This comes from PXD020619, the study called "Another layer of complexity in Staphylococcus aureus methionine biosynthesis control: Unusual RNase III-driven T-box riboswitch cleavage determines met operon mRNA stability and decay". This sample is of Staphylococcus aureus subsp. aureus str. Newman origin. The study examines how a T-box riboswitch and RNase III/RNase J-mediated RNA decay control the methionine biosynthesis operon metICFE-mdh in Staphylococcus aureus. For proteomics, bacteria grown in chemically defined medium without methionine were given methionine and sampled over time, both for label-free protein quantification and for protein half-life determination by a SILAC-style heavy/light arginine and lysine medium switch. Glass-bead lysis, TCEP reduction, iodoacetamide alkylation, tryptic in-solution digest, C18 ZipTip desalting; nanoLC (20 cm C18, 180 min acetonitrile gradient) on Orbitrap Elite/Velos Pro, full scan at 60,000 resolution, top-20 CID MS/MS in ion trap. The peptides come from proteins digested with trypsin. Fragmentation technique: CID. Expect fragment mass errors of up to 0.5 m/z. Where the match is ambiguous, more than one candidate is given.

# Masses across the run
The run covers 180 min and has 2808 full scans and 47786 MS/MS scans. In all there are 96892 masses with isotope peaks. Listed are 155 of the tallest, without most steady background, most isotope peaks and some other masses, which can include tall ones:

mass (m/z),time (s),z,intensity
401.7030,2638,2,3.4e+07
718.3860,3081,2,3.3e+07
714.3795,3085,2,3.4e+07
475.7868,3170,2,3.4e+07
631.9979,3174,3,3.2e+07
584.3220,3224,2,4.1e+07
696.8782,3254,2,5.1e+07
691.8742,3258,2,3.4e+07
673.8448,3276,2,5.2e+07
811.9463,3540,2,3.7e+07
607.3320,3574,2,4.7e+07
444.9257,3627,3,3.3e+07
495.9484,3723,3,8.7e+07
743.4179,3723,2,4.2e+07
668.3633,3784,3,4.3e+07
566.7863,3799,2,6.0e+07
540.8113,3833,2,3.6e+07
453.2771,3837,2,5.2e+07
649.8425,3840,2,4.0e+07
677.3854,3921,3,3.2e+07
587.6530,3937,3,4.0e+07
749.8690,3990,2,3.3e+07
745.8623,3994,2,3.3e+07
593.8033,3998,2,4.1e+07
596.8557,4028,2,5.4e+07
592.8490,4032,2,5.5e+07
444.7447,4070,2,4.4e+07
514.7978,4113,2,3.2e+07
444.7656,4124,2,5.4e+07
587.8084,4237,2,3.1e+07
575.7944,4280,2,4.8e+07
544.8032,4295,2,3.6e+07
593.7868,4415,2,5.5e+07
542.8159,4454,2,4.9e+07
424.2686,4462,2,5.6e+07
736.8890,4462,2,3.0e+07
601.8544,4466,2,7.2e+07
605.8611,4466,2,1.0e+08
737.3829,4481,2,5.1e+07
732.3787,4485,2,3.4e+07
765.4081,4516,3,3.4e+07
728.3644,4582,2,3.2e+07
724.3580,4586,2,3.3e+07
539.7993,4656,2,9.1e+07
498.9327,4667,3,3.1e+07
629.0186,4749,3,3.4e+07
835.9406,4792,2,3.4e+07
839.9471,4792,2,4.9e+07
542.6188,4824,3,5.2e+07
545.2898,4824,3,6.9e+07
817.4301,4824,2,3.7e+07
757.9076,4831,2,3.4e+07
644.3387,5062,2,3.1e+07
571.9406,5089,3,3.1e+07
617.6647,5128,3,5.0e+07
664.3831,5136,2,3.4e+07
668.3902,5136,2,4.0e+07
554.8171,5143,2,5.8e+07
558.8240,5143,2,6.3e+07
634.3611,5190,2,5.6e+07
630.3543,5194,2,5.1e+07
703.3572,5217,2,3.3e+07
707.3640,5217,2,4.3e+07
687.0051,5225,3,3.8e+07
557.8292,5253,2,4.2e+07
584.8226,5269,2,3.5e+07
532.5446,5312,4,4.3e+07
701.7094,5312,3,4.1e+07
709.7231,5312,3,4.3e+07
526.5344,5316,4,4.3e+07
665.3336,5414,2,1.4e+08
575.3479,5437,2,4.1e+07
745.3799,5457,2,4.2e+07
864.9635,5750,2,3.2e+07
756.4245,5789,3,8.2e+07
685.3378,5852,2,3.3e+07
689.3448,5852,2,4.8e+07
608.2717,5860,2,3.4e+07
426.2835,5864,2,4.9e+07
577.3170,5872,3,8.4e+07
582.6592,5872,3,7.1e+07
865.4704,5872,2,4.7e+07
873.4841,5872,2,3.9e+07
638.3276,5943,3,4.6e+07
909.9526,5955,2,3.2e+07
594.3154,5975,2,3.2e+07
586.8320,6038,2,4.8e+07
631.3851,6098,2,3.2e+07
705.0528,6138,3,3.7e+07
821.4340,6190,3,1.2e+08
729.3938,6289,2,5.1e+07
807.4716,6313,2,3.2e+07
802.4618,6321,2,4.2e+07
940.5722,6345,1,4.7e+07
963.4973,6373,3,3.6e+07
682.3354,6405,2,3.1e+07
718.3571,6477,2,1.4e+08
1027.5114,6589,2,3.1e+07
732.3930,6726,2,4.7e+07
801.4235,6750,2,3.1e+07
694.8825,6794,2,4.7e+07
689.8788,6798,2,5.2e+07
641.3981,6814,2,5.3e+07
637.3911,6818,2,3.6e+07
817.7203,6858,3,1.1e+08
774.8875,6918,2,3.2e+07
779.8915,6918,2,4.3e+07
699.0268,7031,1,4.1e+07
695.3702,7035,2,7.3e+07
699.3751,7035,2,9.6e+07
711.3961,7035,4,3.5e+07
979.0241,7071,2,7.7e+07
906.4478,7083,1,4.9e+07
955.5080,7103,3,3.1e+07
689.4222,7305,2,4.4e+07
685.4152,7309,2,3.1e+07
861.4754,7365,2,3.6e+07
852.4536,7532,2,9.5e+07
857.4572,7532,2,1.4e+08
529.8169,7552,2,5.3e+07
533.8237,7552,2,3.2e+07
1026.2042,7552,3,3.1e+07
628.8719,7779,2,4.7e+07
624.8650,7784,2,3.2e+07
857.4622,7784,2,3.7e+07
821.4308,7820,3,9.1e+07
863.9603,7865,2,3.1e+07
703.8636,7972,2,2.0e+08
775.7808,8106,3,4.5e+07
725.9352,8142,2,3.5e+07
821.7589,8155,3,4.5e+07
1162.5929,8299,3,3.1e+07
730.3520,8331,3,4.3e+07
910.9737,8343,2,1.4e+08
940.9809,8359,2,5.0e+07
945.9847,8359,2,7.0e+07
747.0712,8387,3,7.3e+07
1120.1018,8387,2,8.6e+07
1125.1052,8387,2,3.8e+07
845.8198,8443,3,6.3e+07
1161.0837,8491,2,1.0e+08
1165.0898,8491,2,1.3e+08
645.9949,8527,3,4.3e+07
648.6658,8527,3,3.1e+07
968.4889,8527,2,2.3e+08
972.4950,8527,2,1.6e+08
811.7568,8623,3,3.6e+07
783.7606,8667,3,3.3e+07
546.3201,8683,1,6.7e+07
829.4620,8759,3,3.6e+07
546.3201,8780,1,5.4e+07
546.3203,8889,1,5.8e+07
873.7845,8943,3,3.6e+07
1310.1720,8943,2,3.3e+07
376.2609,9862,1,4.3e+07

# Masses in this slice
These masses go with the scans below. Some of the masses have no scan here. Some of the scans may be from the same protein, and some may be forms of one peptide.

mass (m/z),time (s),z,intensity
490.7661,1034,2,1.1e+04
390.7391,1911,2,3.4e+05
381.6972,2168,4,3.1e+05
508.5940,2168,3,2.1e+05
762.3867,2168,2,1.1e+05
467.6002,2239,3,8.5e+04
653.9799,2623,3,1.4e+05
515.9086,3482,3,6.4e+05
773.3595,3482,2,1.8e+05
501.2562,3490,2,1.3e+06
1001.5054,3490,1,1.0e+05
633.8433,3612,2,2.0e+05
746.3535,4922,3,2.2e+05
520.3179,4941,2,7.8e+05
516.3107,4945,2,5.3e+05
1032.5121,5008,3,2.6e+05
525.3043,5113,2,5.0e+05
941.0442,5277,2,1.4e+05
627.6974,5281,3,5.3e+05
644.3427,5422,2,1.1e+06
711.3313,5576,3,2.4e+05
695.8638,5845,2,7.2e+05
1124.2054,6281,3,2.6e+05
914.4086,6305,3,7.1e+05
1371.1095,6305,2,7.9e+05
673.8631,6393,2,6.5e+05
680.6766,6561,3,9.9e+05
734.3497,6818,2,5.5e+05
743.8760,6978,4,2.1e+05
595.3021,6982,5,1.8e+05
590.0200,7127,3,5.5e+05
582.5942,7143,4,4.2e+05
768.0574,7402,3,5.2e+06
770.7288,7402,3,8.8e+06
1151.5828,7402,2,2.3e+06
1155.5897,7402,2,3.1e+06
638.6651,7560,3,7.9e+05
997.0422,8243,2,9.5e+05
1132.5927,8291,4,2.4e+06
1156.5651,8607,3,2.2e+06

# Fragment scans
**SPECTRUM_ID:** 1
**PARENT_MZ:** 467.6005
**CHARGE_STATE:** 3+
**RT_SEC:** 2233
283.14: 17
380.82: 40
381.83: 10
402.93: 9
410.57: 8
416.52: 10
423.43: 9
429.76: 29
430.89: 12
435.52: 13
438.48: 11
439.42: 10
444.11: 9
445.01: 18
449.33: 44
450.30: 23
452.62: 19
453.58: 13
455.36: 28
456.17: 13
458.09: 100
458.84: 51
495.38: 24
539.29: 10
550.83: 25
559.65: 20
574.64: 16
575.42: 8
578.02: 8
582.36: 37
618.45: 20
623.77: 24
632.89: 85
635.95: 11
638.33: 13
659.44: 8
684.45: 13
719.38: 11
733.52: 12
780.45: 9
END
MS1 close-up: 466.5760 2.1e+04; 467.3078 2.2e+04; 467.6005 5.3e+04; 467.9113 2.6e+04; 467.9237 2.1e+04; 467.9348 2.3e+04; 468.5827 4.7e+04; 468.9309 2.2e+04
Peptide: K(+8.01)TFAIISHPDAGK(+8.01), 0.99
Source protein: Peptide chain release factor 3 (prfC, A6QFN0)
Peak identities:
  283.14 y3
  495.38 y5
  582.36 y11++
  623.77 b12++ or y12-H2O++
  632.89 y12++
  719.38 y7

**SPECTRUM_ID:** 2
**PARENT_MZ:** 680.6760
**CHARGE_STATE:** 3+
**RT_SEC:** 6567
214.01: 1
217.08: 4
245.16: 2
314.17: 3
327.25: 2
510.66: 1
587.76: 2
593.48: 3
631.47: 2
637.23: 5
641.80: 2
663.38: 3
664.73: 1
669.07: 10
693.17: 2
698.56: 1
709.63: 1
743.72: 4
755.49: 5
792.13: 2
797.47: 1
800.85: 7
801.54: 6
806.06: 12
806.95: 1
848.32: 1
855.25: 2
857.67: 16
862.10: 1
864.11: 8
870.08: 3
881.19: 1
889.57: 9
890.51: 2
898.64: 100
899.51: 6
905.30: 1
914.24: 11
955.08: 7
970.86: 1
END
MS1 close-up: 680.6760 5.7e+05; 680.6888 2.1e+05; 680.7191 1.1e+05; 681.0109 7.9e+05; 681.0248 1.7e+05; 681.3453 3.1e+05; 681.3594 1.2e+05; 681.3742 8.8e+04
Peptide: MIGQTNLFDDVLK(+8.01)QDER(+10.01), 0.99
Source protein: Uncharacterized protein (NWMN_1244, A0A0H3K8I0)
Peak identities:
  217.08 a2
  245.16 b2
  314.17 y2
  637.23 y16+++
  641.80 y10++
  693.17 y5
  755.49 y12++
  806.06 y13++
  864.11 b15++
  870.08 y14++
  889.57 y15-H2O++
  898.64 y15++
  955.08 y16++

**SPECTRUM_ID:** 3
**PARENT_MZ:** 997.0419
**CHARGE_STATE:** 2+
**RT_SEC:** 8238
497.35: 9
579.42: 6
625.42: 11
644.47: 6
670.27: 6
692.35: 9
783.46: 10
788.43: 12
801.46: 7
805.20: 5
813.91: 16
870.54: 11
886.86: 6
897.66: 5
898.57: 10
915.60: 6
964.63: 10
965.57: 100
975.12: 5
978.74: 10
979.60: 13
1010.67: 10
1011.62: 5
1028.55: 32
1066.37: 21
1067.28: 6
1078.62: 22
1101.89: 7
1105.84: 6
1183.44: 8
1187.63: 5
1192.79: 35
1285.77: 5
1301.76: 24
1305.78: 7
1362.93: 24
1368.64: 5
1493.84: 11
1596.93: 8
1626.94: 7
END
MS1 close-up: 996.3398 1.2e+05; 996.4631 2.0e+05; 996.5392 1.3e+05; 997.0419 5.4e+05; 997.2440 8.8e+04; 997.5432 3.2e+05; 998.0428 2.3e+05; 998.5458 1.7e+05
Peptide: TVDALMGLNLPSGVDIEIK(+8.01), 0.90
Source protein: Small ribosomal subunit protein uS10 (rpsJ, A6QJ93)
Peak identities:
  625.42 y5
  644.47 y12-H2O++
  670.27 b7-H2O
  783.46 b8-H2O
  801.46 b8
  898.57 b9-NH3
  915.60 b9
  965.57 y9
  1010.67 b10-H2O
  1028.55 b10
  1078.62 y10
  1192.79 y11
  1305.78 y12
  1362.93 y13
  1368.64 b14
  1493.84 y14
  1596.93 b16

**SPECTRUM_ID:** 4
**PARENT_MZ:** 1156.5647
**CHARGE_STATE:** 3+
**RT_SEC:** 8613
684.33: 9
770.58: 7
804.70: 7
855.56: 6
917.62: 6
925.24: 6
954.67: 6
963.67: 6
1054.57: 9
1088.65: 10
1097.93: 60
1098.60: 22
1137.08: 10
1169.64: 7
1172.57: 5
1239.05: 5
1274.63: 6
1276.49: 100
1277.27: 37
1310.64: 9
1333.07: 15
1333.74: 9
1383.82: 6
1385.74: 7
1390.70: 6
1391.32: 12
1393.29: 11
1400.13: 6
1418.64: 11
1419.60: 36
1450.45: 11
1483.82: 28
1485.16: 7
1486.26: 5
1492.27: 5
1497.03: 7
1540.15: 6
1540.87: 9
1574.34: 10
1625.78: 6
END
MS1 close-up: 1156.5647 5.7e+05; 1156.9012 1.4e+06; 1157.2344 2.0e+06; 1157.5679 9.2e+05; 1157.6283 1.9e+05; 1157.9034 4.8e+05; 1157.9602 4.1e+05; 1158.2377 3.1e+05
Peptide: IFELEGDLPLFPGHGPYTTVDDEQLNPFLHG, 0.90
Source protein: Metallo-beta-lactamase superfamily protein (NWMN_1449, A0A0H3KGQ4)
Peak identities:
  684.33 y6
  917.62 b8
  1054.57 y9
  1088.65 y20-H2O++
  1097.93 y20++
  1169.64 y10
  1274.63 b11
  1276.49 y23++
  1333.07 y24++
  1383.82 y12
  1418.64 y26++
  1540.15 y28++

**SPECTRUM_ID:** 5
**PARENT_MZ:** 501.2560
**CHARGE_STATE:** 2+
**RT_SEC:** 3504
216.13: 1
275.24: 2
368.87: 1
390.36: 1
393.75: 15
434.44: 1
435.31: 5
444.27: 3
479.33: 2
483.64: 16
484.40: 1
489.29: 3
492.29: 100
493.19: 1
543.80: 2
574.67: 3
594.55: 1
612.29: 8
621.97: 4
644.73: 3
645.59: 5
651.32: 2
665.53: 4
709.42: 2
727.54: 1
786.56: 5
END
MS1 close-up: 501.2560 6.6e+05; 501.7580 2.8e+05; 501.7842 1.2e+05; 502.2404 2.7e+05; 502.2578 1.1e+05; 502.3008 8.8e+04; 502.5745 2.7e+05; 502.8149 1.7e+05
Peptide: GGTPWLDQK, 0.95
Source protein: Putative peptidyl-prolyl cis-trans isomerase (SAV0954, Q99VD4)
Peak identities:
  275.24 y2
  393.75 y6++
  435.31 y7-H2O++
  444.27 y7++
  492.29 prec-H2O++
  612.29 b6
  709.42 b7-H2O
  786.56 y6

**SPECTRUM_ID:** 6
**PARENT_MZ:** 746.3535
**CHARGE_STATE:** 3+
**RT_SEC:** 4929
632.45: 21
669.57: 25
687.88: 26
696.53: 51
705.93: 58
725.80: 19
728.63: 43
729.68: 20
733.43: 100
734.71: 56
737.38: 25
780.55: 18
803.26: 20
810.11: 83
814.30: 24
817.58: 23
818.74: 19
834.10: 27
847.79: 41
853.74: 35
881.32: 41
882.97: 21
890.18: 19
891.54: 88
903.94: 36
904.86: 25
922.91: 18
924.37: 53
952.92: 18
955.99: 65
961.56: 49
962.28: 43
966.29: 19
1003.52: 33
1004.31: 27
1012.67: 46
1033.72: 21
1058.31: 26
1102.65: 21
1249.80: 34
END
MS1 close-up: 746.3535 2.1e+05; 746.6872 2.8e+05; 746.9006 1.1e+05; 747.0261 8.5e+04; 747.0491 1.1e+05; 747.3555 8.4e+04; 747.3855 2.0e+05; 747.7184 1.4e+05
Peptide: SDIDTTYK(+8.01)DDNDITSIYNK(+8.01), 0.70
Source protein: Phage cI-like repressor (NWMN_1921, A0A0H3KDZ7), if the peptide is right
Peak identities:
  632.45 y5
  696.53 b12++
  733.43 y6
  803.26 b14++ or y13++
  853.74 y14++
  961.56 y8 or y16++

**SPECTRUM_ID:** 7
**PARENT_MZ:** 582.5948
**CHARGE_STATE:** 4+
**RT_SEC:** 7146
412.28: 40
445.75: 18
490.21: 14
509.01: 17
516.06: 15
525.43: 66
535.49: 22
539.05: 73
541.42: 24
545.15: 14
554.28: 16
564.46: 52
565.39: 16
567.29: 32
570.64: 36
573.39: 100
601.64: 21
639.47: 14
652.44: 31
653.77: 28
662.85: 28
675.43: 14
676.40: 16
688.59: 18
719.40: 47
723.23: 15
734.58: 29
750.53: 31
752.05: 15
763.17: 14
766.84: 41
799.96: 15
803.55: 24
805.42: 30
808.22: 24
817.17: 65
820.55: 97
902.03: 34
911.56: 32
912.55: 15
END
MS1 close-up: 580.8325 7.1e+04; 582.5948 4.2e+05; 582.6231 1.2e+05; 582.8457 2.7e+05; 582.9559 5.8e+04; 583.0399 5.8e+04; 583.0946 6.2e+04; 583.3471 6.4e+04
Peptide: K(+8.01)LAELINIK(+8.01)PSTLSDYLNLR(+10.01), 0.90
Source protein: Phage cI-like repressor (NWMN_1921, A0A0H3KDZ7)
Peak identities:
  412.28 y3
  525.43 y4
  535.49 a5
  662.85 b12++
  676.40 b6
  688.59 y5
  719.40 b13++
  763.17 b14++
  803.55 y6
  820.55 b15++
  902.03 b16++

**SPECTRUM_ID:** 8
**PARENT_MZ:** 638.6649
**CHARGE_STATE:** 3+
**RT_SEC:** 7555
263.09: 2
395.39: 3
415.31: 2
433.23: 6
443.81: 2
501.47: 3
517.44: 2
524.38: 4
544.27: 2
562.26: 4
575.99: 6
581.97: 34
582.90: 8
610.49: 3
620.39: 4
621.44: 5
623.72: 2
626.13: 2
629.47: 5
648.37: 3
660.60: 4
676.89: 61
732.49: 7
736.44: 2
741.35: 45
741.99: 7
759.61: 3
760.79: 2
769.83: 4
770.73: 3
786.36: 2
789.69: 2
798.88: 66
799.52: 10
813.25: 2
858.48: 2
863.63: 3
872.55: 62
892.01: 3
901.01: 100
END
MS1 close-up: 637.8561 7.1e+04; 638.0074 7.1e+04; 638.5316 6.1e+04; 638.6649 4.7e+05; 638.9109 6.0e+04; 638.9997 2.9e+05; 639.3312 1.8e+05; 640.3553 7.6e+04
Peptide: LGFDEGMYDLIK(+8.01)EPLR(+10.01), 0.99
Source protein: NAD-specific glutamate dehydrogenase (gluD, Q99VD0)
Peak identities:
  395.39 y3
  433.23 b4
  501.47 y8++
  524.38 y4
  581.97 y14+++
  648.37 y10++
  660.60 y5
  676.89 y11++
  741.35 y12++
  798.88 y13++
  872.55 y14++
  901.01 y15++

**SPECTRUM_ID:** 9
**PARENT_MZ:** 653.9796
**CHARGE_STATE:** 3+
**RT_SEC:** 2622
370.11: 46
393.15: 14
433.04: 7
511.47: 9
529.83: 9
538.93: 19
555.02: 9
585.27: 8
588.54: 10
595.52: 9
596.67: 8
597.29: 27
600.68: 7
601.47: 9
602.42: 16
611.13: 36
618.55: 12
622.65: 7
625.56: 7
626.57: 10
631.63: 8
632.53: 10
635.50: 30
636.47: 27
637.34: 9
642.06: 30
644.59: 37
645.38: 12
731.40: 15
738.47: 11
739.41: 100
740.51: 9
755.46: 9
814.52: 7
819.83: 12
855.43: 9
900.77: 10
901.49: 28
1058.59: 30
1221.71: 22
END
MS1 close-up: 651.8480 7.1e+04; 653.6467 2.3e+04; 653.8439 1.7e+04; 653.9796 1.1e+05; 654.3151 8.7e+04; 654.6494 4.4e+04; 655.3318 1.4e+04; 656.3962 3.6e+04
Peptide: ASYENK(+8.01)IDEYPSSQGQK(+8.01), 0.99
Source protein: Uncharacterized protein (NWMN_1736, A0A0H3K974)
Peak identities:
  370.11 y7++
  433.04 b4-H2O
  529.83 b9++
  601.47 y15+++
  602.42 b10-H2O++
  611.13 b10++
  642.06 y6
  739.41 y7
  740.51 y7 isotope
  755.46 y13++
  814.52 b7
  819.83 y14++
  901.49 y15++
  1058.59 b9
  1221.71 b10

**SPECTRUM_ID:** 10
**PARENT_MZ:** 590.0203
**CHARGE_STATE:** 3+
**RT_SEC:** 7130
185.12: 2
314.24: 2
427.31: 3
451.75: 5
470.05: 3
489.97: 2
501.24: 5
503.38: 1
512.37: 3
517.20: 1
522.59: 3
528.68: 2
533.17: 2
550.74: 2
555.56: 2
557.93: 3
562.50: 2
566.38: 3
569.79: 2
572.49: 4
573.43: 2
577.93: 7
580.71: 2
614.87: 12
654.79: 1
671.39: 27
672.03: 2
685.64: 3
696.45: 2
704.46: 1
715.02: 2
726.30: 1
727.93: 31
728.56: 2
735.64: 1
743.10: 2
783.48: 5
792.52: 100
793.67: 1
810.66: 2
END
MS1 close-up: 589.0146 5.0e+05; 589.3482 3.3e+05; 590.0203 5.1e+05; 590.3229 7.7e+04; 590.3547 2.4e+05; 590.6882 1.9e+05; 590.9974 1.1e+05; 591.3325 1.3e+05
Peptide: ALEILNLVGLPNAEK(+8.01)R(+10.01), 0.99
Source protein: Oligopeptide transport ATP-binding protein (oppD, A0A0H3K7U1)
Peak identities:
  427.31 b4
  451.75 y8++
  501.24 y9++
  512.37 a5
  557.93 y10++
  614.87 y11++
  671.39 y12++
  727.93 y13++
  792.52 y14++ or b15++

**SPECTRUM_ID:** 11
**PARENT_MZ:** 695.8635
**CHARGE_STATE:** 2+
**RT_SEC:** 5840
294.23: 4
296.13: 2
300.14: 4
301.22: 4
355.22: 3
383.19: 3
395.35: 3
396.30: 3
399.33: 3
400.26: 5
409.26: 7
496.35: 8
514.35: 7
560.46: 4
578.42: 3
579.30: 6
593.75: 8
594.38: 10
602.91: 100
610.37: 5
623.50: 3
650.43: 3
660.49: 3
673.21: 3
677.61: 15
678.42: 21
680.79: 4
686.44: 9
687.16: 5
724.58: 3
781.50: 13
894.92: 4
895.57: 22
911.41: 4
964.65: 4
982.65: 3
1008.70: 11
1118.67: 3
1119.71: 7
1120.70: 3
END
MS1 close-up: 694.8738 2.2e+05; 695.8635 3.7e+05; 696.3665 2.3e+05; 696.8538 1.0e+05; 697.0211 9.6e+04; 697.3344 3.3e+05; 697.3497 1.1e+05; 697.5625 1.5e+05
Peptide: DAPVLNGTTIDFK, 0.99
Source protein: Iron binding protein from the HesB_IscA_SufA family (sufA, A0A390C0L7)
Peak identities:
  294.23 y2
  355.22 a4
  383.19 b4
  409.26 y3
  496.35 b5
  602.91 y11++
  610.37 b6
  623.50 y5
  650.43 b7-NH3
  686.44 prec-H2O++
  724.58 y6
  781.50 y7
  895.57 y8
  964.65 b10-H2O
  982.65 b10
  1008.70 y9

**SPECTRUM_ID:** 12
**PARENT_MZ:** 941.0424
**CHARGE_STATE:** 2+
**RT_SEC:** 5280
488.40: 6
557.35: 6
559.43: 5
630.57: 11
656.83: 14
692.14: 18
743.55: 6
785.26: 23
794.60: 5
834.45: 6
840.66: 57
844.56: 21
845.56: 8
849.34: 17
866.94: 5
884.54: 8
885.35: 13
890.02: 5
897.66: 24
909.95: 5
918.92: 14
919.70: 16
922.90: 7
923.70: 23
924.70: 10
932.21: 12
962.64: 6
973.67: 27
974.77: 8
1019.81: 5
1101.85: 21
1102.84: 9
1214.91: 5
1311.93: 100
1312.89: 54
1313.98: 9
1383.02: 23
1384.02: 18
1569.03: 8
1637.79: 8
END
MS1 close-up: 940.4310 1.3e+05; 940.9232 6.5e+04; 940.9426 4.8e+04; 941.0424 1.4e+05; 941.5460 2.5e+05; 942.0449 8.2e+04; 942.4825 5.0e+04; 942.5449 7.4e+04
Peptide: LAQGEAPIKETLAASLIR, 0.99
Source protein: Uncharacterized protein (NWMN_1354, A0A0H3KCS1)
Peak identities:
  488.40 y4
  559.43 y5
  630.57 y6
  656.83 y12++
  692.14 y13++
  743.55 y7
  785.26 y15++
  844.56 y8
  845.56 y8 isotope
  849.34 y16++
  884.54 y17++
  932.21 prec-H2O++
  973.67 y9
  974.77 y9 isotope
  1019.81 b10-H2O
  1101.85 y10
  1102.84 y10 isotope
  1214.91 y11
  1311.93 y12
  1312.89 y12 isotope
  1383.02 y13
  1384.02 y13 isotope
  1569.03 y15

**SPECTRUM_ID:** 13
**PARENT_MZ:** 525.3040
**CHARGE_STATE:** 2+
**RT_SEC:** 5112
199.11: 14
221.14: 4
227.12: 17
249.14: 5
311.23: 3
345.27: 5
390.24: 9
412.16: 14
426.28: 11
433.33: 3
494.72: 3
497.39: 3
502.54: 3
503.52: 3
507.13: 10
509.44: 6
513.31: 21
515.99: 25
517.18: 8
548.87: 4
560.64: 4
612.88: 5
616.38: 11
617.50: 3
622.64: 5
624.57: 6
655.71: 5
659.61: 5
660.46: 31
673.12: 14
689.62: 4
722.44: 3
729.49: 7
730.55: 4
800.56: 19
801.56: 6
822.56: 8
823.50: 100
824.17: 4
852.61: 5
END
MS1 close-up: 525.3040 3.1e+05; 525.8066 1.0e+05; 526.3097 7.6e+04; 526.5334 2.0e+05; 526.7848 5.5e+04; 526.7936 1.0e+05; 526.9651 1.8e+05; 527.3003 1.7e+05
Peptide: LLYFSGAIR(+10.01), 0.98
Source protein: Peptide chain release factor 3 (prfC, A6QFN0)
Peak identities:
  199.11 a2
  227.12 b2
  390.24 b3
  412.16 y7++
  426.28 y4
  513.31 y5
  660.46 y6
  823.50 y7

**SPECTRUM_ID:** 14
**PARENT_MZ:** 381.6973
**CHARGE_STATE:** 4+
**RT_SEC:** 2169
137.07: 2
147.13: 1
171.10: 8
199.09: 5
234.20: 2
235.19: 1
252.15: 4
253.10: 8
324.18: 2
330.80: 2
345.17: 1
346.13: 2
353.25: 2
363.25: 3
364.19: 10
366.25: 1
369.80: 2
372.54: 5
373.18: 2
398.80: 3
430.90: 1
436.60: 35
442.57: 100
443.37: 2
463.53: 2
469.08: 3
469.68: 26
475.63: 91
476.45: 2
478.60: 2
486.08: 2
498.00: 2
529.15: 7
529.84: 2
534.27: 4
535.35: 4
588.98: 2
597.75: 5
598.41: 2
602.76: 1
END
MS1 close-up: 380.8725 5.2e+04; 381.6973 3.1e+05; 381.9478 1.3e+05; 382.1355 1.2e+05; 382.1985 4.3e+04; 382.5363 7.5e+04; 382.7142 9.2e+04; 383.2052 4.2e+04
Peptide: VVMHTNK(+8.01)GDMTFK(+8.01), 0.99
Source protein: Putative peptidyl-prolyl cis-trans isomerase (SAV0954, Q99VD4)
Peak identities:
  171.10 a2
  199.09 b2
  442.57 y11+++
  469.68 y8-H2O++ or y12-H2O+++
  475.63 y12+++
  529.15 y9++
  534.27 y4
  597.75 y10++

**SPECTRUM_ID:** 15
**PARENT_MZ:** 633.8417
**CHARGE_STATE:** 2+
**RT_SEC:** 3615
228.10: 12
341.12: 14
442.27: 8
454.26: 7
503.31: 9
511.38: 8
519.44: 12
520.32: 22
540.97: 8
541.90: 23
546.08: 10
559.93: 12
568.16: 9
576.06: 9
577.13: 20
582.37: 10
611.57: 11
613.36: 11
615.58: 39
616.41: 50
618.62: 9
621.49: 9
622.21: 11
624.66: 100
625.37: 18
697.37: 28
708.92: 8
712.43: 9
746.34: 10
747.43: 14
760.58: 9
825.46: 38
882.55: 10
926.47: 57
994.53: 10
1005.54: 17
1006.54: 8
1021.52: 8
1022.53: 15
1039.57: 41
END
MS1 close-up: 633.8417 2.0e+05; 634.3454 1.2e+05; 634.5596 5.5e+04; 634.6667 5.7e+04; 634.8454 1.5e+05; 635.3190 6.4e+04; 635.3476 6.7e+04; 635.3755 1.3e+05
Peptide: LNLTQDQLGEK(+8.01), 0.99
Source protein: Phage cI-like repressor (NWMN_0994, A0A0H3K845)
Peak identities:
  228.10 b2
  341.12 y3 or b3
  442.27 b4
  454.26 y4
  511.38 y9-H2O++
  520.32 y9++
  582.37 y5
  624.66 prec-H2O++
  697.37 y6
  825.46 y7
  926.47 y8
  1021.52 y9-H2O
  1022.53 y9-NH3
  1039.57 y9

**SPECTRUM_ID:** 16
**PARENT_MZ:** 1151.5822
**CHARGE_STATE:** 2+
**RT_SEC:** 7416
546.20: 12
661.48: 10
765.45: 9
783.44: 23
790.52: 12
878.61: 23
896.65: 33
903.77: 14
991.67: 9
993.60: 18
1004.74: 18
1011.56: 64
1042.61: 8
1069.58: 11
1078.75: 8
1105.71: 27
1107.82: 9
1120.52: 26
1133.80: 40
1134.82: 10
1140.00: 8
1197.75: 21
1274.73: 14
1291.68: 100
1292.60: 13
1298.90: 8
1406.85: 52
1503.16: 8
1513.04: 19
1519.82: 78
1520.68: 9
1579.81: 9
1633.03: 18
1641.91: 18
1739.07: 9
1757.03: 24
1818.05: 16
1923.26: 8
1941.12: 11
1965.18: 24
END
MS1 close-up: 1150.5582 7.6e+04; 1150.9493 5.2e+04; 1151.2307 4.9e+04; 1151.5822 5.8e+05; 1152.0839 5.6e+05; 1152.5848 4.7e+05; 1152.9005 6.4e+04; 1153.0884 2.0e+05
Peptide: HTVFGQIIDGETTLEDIANTK, 0.99
Source protein: Putative peptidyl-prolyl cis-trans isomerase (SAV0954, Q99VD4)
Peak identities:
  546.20 y5
  661.48 y6
  765.45 b7-H2O
  783.44 b7
  790.52 y7
  878.61 b8-H2O
  896.65 b8
  903.77 y8
  993.60 b9-H2O
  1004.74 y9
  1011.56 b9
  1078.75 b20++
  1105.71 y10
  1197.75 b11
  1274.73 y12-NH3
  1291.68 y12
  1292.60 y12 isotope
  1298.90 b12
  1406.85 y13
  1513.04 b14
  1519.82 y14
  1520.68 y14 isotope
  1633.03 y15
  1641.91 b15
  1739.07 b16-H2O
  1757.03 b16
  1818.05 y17
  1923.26 b18-H2O
  1941.12 b18
  1965.18 y18

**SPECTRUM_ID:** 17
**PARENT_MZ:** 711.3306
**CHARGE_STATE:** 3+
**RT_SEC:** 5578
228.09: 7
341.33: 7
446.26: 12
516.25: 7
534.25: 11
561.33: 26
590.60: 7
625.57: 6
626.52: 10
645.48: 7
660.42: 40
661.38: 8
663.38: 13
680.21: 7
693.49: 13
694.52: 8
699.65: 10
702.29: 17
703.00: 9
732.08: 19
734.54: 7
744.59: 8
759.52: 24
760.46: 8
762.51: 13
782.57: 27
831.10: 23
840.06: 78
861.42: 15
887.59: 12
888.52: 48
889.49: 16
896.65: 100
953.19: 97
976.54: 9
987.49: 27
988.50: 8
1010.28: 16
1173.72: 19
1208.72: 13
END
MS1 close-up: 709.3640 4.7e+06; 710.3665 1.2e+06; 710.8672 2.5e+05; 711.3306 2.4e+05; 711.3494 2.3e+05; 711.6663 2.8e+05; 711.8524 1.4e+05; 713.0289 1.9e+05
Peptide: INILDTPGHEDFSEDTYR(+10.01), 0.90
Source protein: Peptide chain release factor 3 (prfC, A6QFN0)
Peak identities:
  228.09 b2
  341.33 b3
  693.49 y5
  732.08 y12++
  782.57 y13++
  840.06 y14++
  887.59 y15-H2O++
  896.65 y15++
  953.19 y16++
  1010.28 y17++

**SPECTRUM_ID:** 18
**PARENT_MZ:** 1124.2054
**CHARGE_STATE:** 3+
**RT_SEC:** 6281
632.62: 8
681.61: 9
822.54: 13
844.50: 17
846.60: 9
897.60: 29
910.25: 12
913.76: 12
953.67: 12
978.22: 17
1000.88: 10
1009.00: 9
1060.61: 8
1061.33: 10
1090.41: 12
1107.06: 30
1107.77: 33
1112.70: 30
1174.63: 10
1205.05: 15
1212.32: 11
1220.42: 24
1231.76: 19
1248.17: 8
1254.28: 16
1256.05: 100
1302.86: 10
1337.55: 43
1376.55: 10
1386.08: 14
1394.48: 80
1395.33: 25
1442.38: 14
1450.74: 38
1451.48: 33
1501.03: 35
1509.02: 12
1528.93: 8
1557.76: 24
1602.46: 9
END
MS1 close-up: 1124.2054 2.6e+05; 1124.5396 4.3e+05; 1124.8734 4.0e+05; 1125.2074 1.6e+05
Peptide: QENVLNYANEQLEEQNSK(+8.01)GDNVVDINSYK(+8.01), 0.90
Source protein: Phage cI-like repressor (NWMN_1921, A0A0H3KDZ7)
Peak identities:
  846.60 y7
  913.76 y16++
  978.22 y17++
  1000.88 y26+++
  1174.63 y10
  1220.42 y21++
  1231.76 y11
  1254.28 b22-H2O++
  1256.05 y22++
  1337.55 y23++
  1394.48 y24++
  1450.74 y25++

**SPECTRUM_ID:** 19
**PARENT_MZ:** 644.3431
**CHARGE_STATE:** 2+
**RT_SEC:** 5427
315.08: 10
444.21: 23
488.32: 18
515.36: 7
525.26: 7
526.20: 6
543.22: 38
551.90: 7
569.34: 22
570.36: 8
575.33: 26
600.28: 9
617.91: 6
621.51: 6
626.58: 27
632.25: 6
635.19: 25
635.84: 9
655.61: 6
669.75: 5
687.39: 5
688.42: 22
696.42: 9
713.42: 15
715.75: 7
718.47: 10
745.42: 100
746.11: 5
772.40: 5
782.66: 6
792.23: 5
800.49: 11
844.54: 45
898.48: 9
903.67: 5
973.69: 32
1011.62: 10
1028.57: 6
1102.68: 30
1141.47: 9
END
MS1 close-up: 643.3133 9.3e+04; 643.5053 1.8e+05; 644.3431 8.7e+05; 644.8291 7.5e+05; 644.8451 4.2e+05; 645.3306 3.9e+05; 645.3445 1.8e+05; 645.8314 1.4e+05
Peptide: NAEEVGLSDIIK, 0.99
Source protein: Uncharacterized protein (NWMN_1354, A0A0H3KCS1)
Peak identities:
  315.08 b3
  444.21 b4
  488.32 y4
  515.36 a5
  525.26 b5-H2O
  543.22 b5
  551.90 y10++
  575.33 y5
  600.28 b6
  635.19 prec-H2O++
  688.42 y6
  696.42 b7-NH3
  713.42 b7
  745.42 y7
  772.40 a8
  800.49 b8
  844.54 y8
  898.48 b9-NH3
  973.69 y9
  1028.57 b10
  1102.68 y10
  1141.47 b11

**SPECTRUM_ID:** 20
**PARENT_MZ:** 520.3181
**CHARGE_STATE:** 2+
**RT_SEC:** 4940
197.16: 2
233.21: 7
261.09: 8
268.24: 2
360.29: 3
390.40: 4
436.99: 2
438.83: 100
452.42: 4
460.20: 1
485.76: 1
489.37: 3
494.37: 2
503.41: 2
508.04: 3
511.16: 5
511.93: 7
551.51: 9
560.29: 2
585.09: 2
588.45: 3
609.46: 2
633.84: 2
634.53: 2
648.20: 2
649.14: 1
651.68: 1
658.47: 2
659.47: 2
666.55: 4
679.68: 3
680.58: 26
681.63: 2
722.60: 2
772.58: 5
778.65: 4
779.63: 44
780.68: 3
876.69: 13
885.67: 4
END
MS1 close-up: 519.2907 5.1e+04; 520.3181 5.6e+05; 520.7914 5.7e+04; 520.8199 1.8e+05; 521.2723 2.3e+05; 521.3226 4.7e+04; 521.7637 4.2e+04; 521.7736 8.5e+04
Peptide: YPVEVAILK(+8.01), 0.99
Source protein: Uncharacterized protein (NWMN_1354, A0A0H3KCS1)
Peak identities:
  233.21 a2
  261.09 b2
  360.29 b3
  390.40 y7++
  438.83 y8++
  452.42 y4
  489.37 b4
  551.51 y5
  588.45 b5
  659.47 b6
  680.58 y6
  681.63 y6 isotope
  772.58 b7
  779.63 y7
  780.68 y7 isotope
  876.69 y8
  885.67 b8

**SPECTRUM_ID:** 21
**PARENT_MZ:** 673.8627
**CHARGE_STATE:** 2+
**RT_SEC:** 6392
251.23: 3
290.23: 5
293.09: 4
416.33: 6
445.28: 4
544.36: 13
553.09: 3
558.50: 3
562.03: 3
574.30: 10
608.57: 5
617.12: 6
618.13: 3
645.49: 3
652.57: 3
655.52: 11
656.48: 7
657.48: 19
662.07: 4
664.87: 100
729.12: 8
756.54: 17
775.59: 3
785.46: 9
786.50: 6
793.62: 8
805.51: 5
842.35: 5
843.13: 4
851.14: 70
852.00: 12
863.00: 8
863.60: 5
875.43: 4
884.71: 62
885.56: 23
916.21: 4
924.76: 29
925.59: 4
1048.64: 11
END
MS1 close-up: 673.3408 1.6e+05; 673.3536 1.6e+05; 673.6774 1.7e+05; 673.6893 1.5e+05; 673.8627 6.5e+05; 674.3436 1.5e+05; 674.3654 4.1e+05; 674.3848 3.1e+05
Peptide: QGLYEVIQNFK(+8.01), 0.99
Source protein: Uncharacterized protein (NWMN_1736, A0A0H3K974)
Peak identities:
  416.33 y3
  445.28 b4-NH3
  544.36 y4
  574.30 b5-NH3
  657.48 y5
  664.87 prec-H2O++
  756.54 y6
  775.59 a7
  785.46 b7-H2O
  885.56 y7
  1048.64 y8

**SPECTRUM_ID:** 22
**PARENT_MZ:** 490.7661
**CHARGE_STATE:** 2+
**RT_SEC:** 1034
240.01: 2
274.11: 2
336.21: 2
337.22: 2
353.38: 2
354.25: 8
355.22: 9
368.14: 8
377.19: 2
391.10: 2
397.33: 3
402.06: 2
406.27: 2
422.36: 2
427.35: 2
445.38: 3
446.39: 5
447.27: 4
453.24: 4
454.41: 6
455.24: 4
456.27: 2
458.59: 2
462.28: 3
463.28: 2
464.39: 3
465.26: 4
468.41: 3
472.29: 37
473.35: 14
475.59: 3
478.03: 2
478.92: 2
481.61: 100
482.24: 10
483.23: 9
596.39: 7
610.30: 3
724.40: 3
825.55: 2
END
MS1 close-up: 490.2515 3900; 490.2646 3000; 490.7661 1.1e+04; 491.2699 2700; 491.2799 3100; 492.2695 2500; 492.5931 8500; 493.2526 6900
Peptide: QQQLEQAK(+8.01), 0.99
Source protein: HTH-type transcriptional regulator (NWMN_2511, A0A0H3KAS2)
Peak identities:
  240.01 b2-NH3
  336.21 y3-H2O
  337.22 y3-NH3
  354.25 y3
  368.14 b3-NH3
  465.26 y4-H2O
  481.61 prec-H2O++
  596.39 y5
  610.30 b5-NH3
  724.40 y6

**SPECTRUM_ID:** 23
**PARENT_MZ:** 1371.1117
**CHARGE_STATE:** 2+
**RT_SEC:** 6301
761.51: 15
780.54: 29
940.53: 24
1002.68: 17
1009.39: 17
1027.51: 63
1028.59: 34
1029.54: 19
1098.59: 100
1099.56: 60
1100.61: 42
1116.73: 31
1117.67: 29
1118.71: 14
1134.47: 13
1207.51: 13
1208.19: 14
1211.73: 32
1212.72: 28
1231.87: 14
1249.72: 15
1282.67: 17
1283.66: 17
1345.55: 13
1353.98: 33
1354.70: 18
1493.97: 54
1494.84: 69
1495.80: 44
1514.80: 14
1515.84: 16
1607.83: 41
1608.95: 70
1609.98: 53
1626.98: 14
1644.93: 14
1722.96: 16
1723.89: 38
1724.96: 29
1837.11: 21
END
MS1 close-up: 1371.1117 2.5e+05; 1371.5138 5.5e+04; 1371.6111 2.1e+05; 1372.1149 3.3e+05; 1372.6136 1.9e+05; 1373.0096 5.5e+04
Peptide: QSLMGGGFQIDNPNAIASC(+57.02)GC(+57.02)GSSFR(+10.01), 0.90
Source protein: Iron binding protein from the HesB_IscA_SufA family (sufA, A0A390C0L7)
Peak identities:
  761.51 b8-NH3
  780.54 y7
  940.53 y8
  1002.68 b10-NH3
  1027.51 y9
  1028.59 y9 isotope
  1098.59 y10
  1099.56 y10 isotope
  1116.73 b11-H2O
  1211.73 y11
  1212.72 y11 isotope
  1282.67 y12
  1283.66 y12 isotope
  1493.97 y14
  1607.83 y15
  1626.98 b16-NH3
  1722.96 y16

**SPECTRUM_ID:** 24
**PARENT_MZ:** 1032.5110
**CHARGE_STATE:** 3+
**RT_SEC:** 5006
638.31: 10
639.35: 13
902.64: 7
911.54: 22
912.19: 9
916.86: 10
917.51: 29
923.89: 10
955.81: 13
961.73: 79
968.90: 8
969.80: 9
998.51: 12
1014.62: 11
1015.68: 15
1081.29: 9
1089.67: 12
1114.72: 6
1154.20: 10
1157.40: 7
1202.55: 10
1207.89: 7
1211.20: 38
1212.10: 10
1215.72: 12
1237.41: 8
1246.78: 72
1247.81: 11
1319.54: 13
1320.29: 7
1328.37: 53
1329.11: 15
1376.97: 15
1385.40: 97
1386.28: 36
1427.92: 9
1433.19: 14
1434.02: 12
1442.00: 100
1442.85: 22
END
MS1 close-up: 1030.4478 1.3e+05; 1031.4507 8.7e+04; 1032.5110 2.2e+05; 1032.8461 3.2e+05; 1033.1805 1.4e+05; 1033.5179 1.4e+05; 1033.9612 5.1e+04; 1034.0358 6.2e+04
Peptide: NVLNYANEQLDEQNK(+8.01)VTSIDEYK(+8.01)ESK(+8.01), 0.90
Source protein: Phage cI-like repressor (NWMN_0994, A0A0H3K845)
Peak identities:
  902.64 y15-H2O++
  911.54 y15++
  923.89 y23+++
  961.73 y24+++
  968.90 y16++
  1089.67 y18++
  1114.72 y9
  1154.20 y19++
  1211.20 y20++
  1215.72 y10
  1246.78 y21++
  1328.37 y22++
  1385.40 y23++
  1427.92 b24++
  1442.00 y24++

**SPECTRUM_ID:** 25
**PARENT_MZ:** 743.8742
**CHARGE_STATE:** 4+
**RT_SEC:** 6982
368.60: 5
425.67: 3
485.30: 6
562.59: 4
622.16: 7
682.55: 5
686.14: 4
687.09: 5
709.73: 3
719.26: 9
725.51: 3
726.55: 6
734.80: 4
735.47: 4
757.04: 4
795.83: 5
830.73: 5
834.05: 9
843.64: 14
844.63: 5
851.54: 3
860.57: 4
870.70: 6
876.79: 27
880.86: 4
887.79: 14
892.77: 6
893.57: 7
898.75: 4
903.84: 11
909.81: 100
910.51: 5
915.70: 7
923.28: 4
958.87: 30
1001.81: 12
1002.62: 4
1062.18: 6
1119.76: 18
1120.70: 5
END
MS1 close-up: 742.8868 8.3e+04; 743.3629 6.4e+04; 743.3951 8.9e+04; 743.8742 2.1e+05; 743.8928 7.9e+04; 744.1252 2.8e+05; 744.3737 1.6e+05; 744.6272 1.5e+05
Peptide: VFVEDDRLTLVSLNKDYDDLHFYR, 0.99
Source protein: Phage cI-like repressor (NWMN_1921, A0A0H3KDZ7)
Peak identities:
  425.67 y6++
  485.30 y3
  843.64 y13++
  876.79 y21+++
  903.84 y22-H2O+++ or y22-NH3+++
  909.81 y22+++
  923.28 b16++
  958.87 y23+++
  1062.18 b18++
  1119.76 b19++

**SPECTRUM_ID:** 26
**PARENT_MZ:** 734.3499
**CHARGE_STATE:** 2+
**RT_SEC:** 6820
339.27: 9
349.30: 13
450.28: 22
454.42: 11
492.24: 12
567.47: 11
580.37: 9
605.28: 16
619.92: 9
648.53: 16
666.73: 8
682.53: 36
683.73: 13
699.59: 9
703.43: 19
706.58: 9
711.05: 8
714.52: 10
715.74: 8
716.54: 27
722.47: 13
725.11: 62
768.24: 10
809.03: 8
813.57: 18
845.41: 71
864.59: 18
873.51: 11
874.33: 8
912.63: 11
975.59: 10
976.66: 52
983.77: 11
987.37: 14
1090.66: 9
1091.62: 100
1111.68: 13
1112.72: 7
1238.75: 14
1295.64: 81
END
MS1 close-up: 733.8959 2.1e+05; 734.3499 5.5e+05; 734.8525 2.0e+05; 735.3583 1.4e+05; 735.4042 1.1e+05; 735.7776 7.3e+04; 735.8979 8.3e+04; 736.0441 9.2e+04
Peptide: TAGFDMYDLDLAK(+8.01), 0.99
Source protein: D-lactate dehydrogenase (ldhD, P72357)
Peak identities:
  339.27 y3
  349.30 a4
  454.42 y4
  492.24 b5
  567.47 y5
  605.28 b6-H2O
  619.92 y10++
  648.53 y11++
  682.53 y6
  725.11 prec-H2O++
  845.41 y7
  976.66 y8
  1091.62 y9
  1111.68 b10-H2O
  1112.72 b10-H2O isotope
  1238.75 y10
  1295.64 y11

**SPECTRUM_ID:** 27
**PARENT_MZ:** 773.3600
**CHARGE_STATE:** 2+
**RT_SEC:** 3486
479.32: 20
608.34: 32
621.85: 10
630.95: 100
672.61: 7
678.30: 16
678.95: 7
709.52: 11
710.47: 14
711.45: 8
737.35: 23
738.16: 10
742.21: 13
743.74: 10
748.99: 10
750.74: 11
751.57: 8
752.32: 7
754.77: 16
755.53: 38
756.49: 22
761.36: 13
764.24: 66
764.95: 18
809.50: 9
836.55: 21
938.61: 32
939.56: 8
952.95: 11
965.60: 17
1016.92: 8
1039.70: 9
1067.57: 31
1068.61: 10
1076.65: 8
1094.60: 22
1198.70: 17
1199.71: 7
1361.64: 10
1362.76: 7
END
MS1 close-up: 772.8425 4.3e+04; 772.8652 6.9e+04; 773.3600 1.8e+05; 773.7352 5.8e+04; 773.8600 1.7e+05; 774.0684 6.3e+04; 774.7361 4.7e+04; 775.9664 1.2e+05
Peptide: IGDR(+10.01)EEVEEMYR(+10.01), 0.99
Source protein: Uncharacterized protein (NWMN_1354, A0A0H3KCS1)
Peak identities:
  479.32 y3
  608.34 y4
  630.95 y9++
  672.61 b11-H2O++
  710.47 b6
  711.45 b6 isotope
  737.35 y5
  738.16 y5 isotope
  764.24 prec-H2O++
  809.50 b7
  836.55 y6
  938.61 b8
  939.56 b8 isotope
  965.60 y7
  1067.57 b9
  1068.61 b9 isotope
  1076.65 y8-H2O
  1094.60 y8
  1198.70 b10
  1199.71 b10 isotope
  1361.64 b11
  1362.76 b11 isotope

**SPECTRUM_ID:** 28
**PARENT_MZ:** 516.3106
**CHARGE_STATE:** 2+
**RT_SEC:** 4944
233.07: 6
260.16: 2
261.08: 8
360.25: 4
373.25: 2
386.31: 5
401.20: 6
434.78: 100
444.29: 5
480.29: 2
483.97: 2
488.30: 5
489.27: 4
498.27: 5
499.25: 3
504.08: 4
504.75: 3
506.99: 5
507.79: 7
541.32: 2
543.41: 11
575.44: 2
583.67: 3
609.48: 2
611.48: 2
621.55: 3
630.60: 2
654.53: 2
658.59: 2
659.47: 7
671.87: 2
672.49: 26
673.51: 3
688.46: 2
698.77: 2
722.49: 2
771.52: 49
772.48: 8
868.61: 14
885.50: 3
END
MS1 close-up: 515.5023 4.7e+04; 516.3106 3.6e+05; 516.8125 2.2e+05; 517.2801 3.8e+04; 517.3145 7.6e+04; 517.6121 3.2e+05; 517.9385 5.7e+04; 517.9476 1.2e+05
Relative to scan 20, this peptide measures about 8.01 Da lighter. The peaks in common include that scan's b2, b3, b4, b6, b7 and b8. Moved by the same mass, divided by the ion's charge: scan 20's y4 to 444.29, y5 to 543.41, y6 to 672.49, y7 to 771.52, y7++ to 386.31.
Peptide: YPVEVAILK, 0.99
Source protein: Uncharacterized protein (NWMN_1354, A0A0H3KCS1)
Peak identities:
  233.07 a2
  260.16 y2
  261.08 b2
  360.25 b3
  373.25 y3
  386.31 y7++
  434.78 y8++
  444.29 y4
  489.27 b4
  543.41 y5
  654.53 y6-H2O
  659.47 b6
  672.49 y6
  673.51 y6 isotope
  771.52 y7
  772.48 b7
  868.61 y8
  885.50 b8

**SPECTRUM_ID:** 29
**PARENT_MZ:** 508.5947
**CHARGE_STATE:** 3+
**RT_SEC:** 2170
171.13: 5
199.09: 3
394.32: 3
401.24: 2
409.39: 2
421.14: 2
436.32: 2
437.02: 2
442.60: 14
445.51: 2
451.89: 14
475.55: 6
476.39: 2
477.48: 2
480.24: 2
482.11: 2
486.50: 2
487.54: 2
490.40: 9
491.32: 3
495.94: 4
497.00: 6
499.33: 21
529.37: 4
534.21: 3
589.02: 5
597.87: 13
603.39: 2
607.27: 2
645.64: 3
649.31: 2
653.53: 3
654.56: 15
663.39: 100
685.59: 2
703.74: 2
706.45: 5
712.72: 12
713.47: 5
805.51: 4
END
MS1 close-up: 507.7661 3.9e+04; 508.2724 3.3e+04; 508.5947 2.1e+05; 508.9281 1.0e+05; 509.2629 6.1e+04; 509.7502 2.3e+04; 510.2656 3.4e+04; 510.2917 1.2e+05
The same neutral mass as scan 14, in a different charge state and at about the same time. Shared peaks include that scan's b2, y4, y9++, y10++ and y11+++.
Peptide: VVMHTNK(+8.01)GDMTFK(+8.01), 0.99
Source protein: Putative peptidyl-prolyl cis-trans isomerase (SAV0954, Q99VD4)
Peak identities:
  171.13 a2
  199.09 b2
  442.60 y11+++
  495.94 b9++
  529.37 y9++
  534.21 y4
  597.87 y10++
  654.56 y11-H2O++
  663.39 y11++
  706.45 y6
  712.72 y12++

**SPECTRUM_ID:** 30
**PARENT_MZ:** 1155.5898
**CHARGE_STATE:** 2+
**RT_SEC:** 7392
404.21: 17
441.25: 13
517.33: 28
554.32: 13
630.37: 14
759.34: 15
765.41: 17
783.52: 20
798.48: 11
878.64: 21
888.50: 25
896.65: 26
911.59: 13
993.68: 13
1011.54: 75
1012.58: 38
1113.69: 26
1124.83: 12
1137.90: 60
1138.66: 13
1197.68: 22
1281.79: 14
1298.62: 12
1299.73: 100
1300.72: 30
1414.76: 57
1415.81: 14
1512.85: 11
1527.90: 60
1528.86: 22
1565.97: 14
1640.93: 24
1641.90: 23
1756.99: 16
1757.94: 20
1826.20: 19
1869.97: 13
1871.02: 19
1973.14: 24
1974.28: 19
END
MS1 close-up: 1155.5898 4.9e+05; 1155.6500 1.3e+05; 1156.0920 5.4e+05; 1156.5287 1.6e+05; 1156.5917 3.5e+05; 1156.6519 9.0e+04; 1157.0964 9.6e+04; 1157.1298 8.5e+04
Compared with scan 16, the neutral mass is about 8.02 Da heavier. Recurring here: scan 16's b7, b8, b9, b11, b12, b14 and b16. Moved by the same mass: that scan's y5 to 554.32, y7 to 798.48, y8 to 911.59, y10 to 1113.69, y12 to 1299.73.
Peptide: HTVFGQIIDGETTLEDIANTK(+8.01), 0.99
Source protein: Putative peptidyl-prolyl cis-trans isomerase (SAV0954, Q99VD4)
Peak identities:
  441.25 y4
  554.32 y5
  765.41 b7-H2O
  783.52 b7
  798.48 y7
  878.64 b8-H2O
  896.65 b8
  911.59 y8
  993.68 b9-H2O
  1011.54 b9
  1113.69 y10
  1197.68 b11
  1281.79 b12-NH3 or y12-H2O
  1298.62 b12
  1299.73 y12
  1300.72 y12 isotope
  1414.76 y13
  1415.81 y13 isotope
  1512.85 b14
  1527.90 y14
  1528.86 y14 isotope
  1640.93 y15
  1756.99 b16
  1757.94 b16 isotope
  1826.20 y17
  1869.97 b17
  1973.14 y18
  1974.28 y18 isotope

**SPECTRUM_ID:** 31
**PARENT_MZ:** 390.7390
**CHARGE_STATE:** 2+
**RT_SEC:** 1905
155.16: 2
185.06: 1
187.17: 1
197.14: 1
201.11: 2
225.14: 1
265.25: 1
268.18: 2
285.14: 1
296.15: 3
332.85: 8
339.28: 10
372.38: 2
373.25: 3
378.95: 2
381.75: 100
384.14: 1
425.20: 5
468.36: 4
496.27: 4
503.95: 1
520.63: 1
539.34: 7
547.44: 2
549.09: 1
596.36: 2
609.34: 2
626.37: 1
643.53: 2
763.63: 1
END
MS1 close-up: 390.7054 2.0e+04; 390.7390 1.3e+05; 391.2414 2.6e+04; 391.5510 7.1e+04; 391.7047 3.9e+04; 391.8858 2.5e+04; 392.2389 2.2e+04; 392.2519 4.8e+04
Peptide: QGVDLIK(+8.01), 0.95
Source protein: Aldose 1-epimerase (NWMN_2239, A0A0H3KIG5)
Peak identities:
  155.16 y1
  381.75 prec-H2O++
  609.34 b6-NH3
  626.37 b6

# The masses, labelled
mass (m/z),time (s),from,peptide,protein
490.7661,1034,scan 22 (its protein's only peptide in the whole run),QQQLEQAK(+8.01),HTH-type transcriptional regulator (A0A0H3KAS2) (rests on one peptide)
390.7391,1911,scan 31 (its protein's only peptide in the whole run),QGVDLIK(+8.01),Aldose 1-epimerase (A0A0H3KIG5) (rests on one peptide)
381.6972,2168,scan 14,VVMHTNK(+8.01)GDMTFK(+8.01),SAV0954
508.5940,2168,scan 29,VVMHTNK(+8.01)GDMTFK(+8.01),SAV0954
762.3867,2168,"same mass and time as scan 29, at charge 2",VVMHTNK(+8.01)GDMTFK(+8.01),SAV0954
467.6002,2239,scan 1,K(+8.01)TFAIISHPDAGK(+8.01),prfC
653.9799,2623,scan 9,ASYENK(+8.01)IDEYPSSQGQK(+8.01),Uncharacterized protein (A0A0H3K974)
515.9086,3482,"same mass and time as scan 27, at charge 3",IGDR(+10.01)EEVEEMYR(+10.01),Uncharacterized protein (A0A0H3KCS1)
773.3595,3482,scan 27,IGDR(+10.01)EEVEEMYR(+10.01),Uncharacterized protein (A0A0H3KCS1)
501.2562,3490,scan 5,GGTPWLDQK,SAV0954
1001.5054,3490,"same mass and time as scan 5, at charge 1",GGTPWLDQK,SAV0954
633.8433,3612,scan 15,LNLTQDQLGEK(+8.01),Phage cI-like repressor (A0A0H3K845)
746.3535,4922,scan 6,SDIDTTYK(+8.01)DDNDITSIYNK(+8.01) (uncertain),"Phage cI-like repressor (A0A0H3KDZ7), if the peptide is right"
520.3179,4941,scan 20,YPVEVAILK(+8.01),Uncharacterized protein (A0A0H3KCS1)
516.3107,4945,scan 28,YPVEVAILK,Uncharacterized protein (A0A0H3KCS1)
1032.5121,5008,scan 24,NVLNYANEQLDEQNK(+8.01)VTSIDEYK(+8.01)ESK(+8.01),Phage cI-like repressor (A0A0H3K845)
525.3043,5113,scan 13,LLYFSGAIR(+10.01),prfC
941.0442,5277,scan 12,LAQGEAPIKETLAASLIR,Uncharacterized protein (A0A0H3KCS1)
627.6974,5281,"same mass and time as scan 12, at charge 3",LAQGEAPIKETLAASLIR,Uncharacterized protein (A0A0H3KCS1)
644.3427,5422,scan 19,NAEEVGLSDIIK,Uncharacterized protein (A0A0H3KCS1)
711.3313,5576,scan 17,INILDTPGHEDFSEDTYR(+10.01),prfC
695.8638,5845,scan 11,DAPVLNGTTIDFK,sufA
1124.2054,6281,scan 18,QENVLNYANEQLEEQNSK(+8.01)GDNVVDINSYK(+8.01),Phage cI-like repressor (A0A0H3KDZ7)
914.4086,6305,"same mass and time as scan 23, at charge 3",QSLMGGGFQIDNPNAIASC(+57.02)GC(+57.02)GSSFR(+10.01),sufA
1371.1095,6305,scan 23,QSLMGGGFQIDNPNAIASC(+57.02)GC(+57.02)GSSFR(+10.01),sufA
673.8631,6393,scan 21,QGLYEVIQNFK(+8.01),Uncharacterized protein (A0A0H3K974)
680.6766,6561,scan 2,MIGQTNLFDDVLK(+8.01)QDER(+10.01),Uncharacterized protein (A0A0H3K8I0)
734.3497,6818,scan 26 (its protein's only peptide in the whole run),TAGFDMYDLDLAK(+8.01),ldhD (rests on one peptide)
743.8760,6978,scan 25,VFVEDDRLTLVSLNKDYDDLHFYR,Phage cI-like repressor (A0A0H3KDZ7)
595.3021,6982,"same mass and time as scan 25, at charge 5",VFVEDDRLTLVSLNKDYDDLHFYR,Phage cI-like repressor (A0A0H3KDZ7)
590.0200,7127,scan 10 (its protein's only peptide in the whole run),ALEILNLVGLPNAEK(+8.01)R(+10.01),oppD (rests on one peptide)
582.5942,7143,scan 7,K(+8.01)LAELINIK(+8.01)PSTLSDYLNLR(+10.01),Phage cI-like repressor (A0A0H3KDZ7)
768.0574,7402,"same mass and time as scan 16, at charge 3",HTVFGQIIDGETTLEDIANTK,SAV0954
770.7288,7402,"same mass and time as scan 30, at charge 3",HTVFGQIIDGETTLEDIANTK(+8.01),SAV0954
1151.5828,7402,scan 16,HTVFGQIIDGETTLEDIANTK,SAV0954
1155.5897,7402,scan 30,HTVFGQIIDGETTLEDIANTK(+8.01),SAV0954
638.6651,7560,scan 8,LGFDEGMYDLIK(+8.01)EPLR(+10.01),gluD
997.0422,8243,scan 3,TVDALMGLNLPSGVDIEIK(+8.01),rpsJ
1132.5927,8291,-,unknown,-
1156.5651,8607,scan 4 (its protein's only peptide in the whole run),IFELEGDLPLFPGHGPYTTVDDEQLNPFLHG,Metallo-beta-lactamase superfamily protein (A0A0H3KGQ4) (rests on one peptide)

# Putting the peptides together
- Scans 1, 13 and 17: 3 peptides of Peptide chain release factor 3 (prfC, A6QFN0). These scans cover residues 11-23, 30-38 and 81-98 of its 520 residues.
- Scans 5, 14, 16, 29 and 30: 3 peptides of Putative peptidyl-prolyl cis-trans isomerase (SAV0954, Q99VD4). These scans cover residues 18-30 and 148-177 of its 197 residues.
- Scans 7, 18 and 25: 3 peptides of Phage cI-like repressor (NWMN_1921, A0A0H3KDZ7). These scans cover residues 26-45, 89-117 and 202-225 of its 237 residues. Scan 6 may belong here too.
- Scans 9 and 21: 2 peptides of Uncharacterized protein (NWMN_1736, A0A0H3K974). These scans cover residues 140-156 and 263-273 of its 398 residues.
- Scans 11 and 23: 2 peptides of Iron binding protein from the HesB_IscA_SufA family (sufA, A0A390C0L7). These scans cover residues 70-108 of its 119 residues.
- Scans 12, 19, 20, 27 and 28: 4 peptides of Uncharacterized protein (NWMN_1354, A0A0H3KCS1). These scans cover residues 136-144, 165-182, 269-280 and 309-320 of its 381 residues.
- Scans 15 and 24: 2 peptides of Phage cI-like repressor (NWMN_0994, A0A0H3K845). These scans cover residues 21-31 and 93-118 of its 239 residues.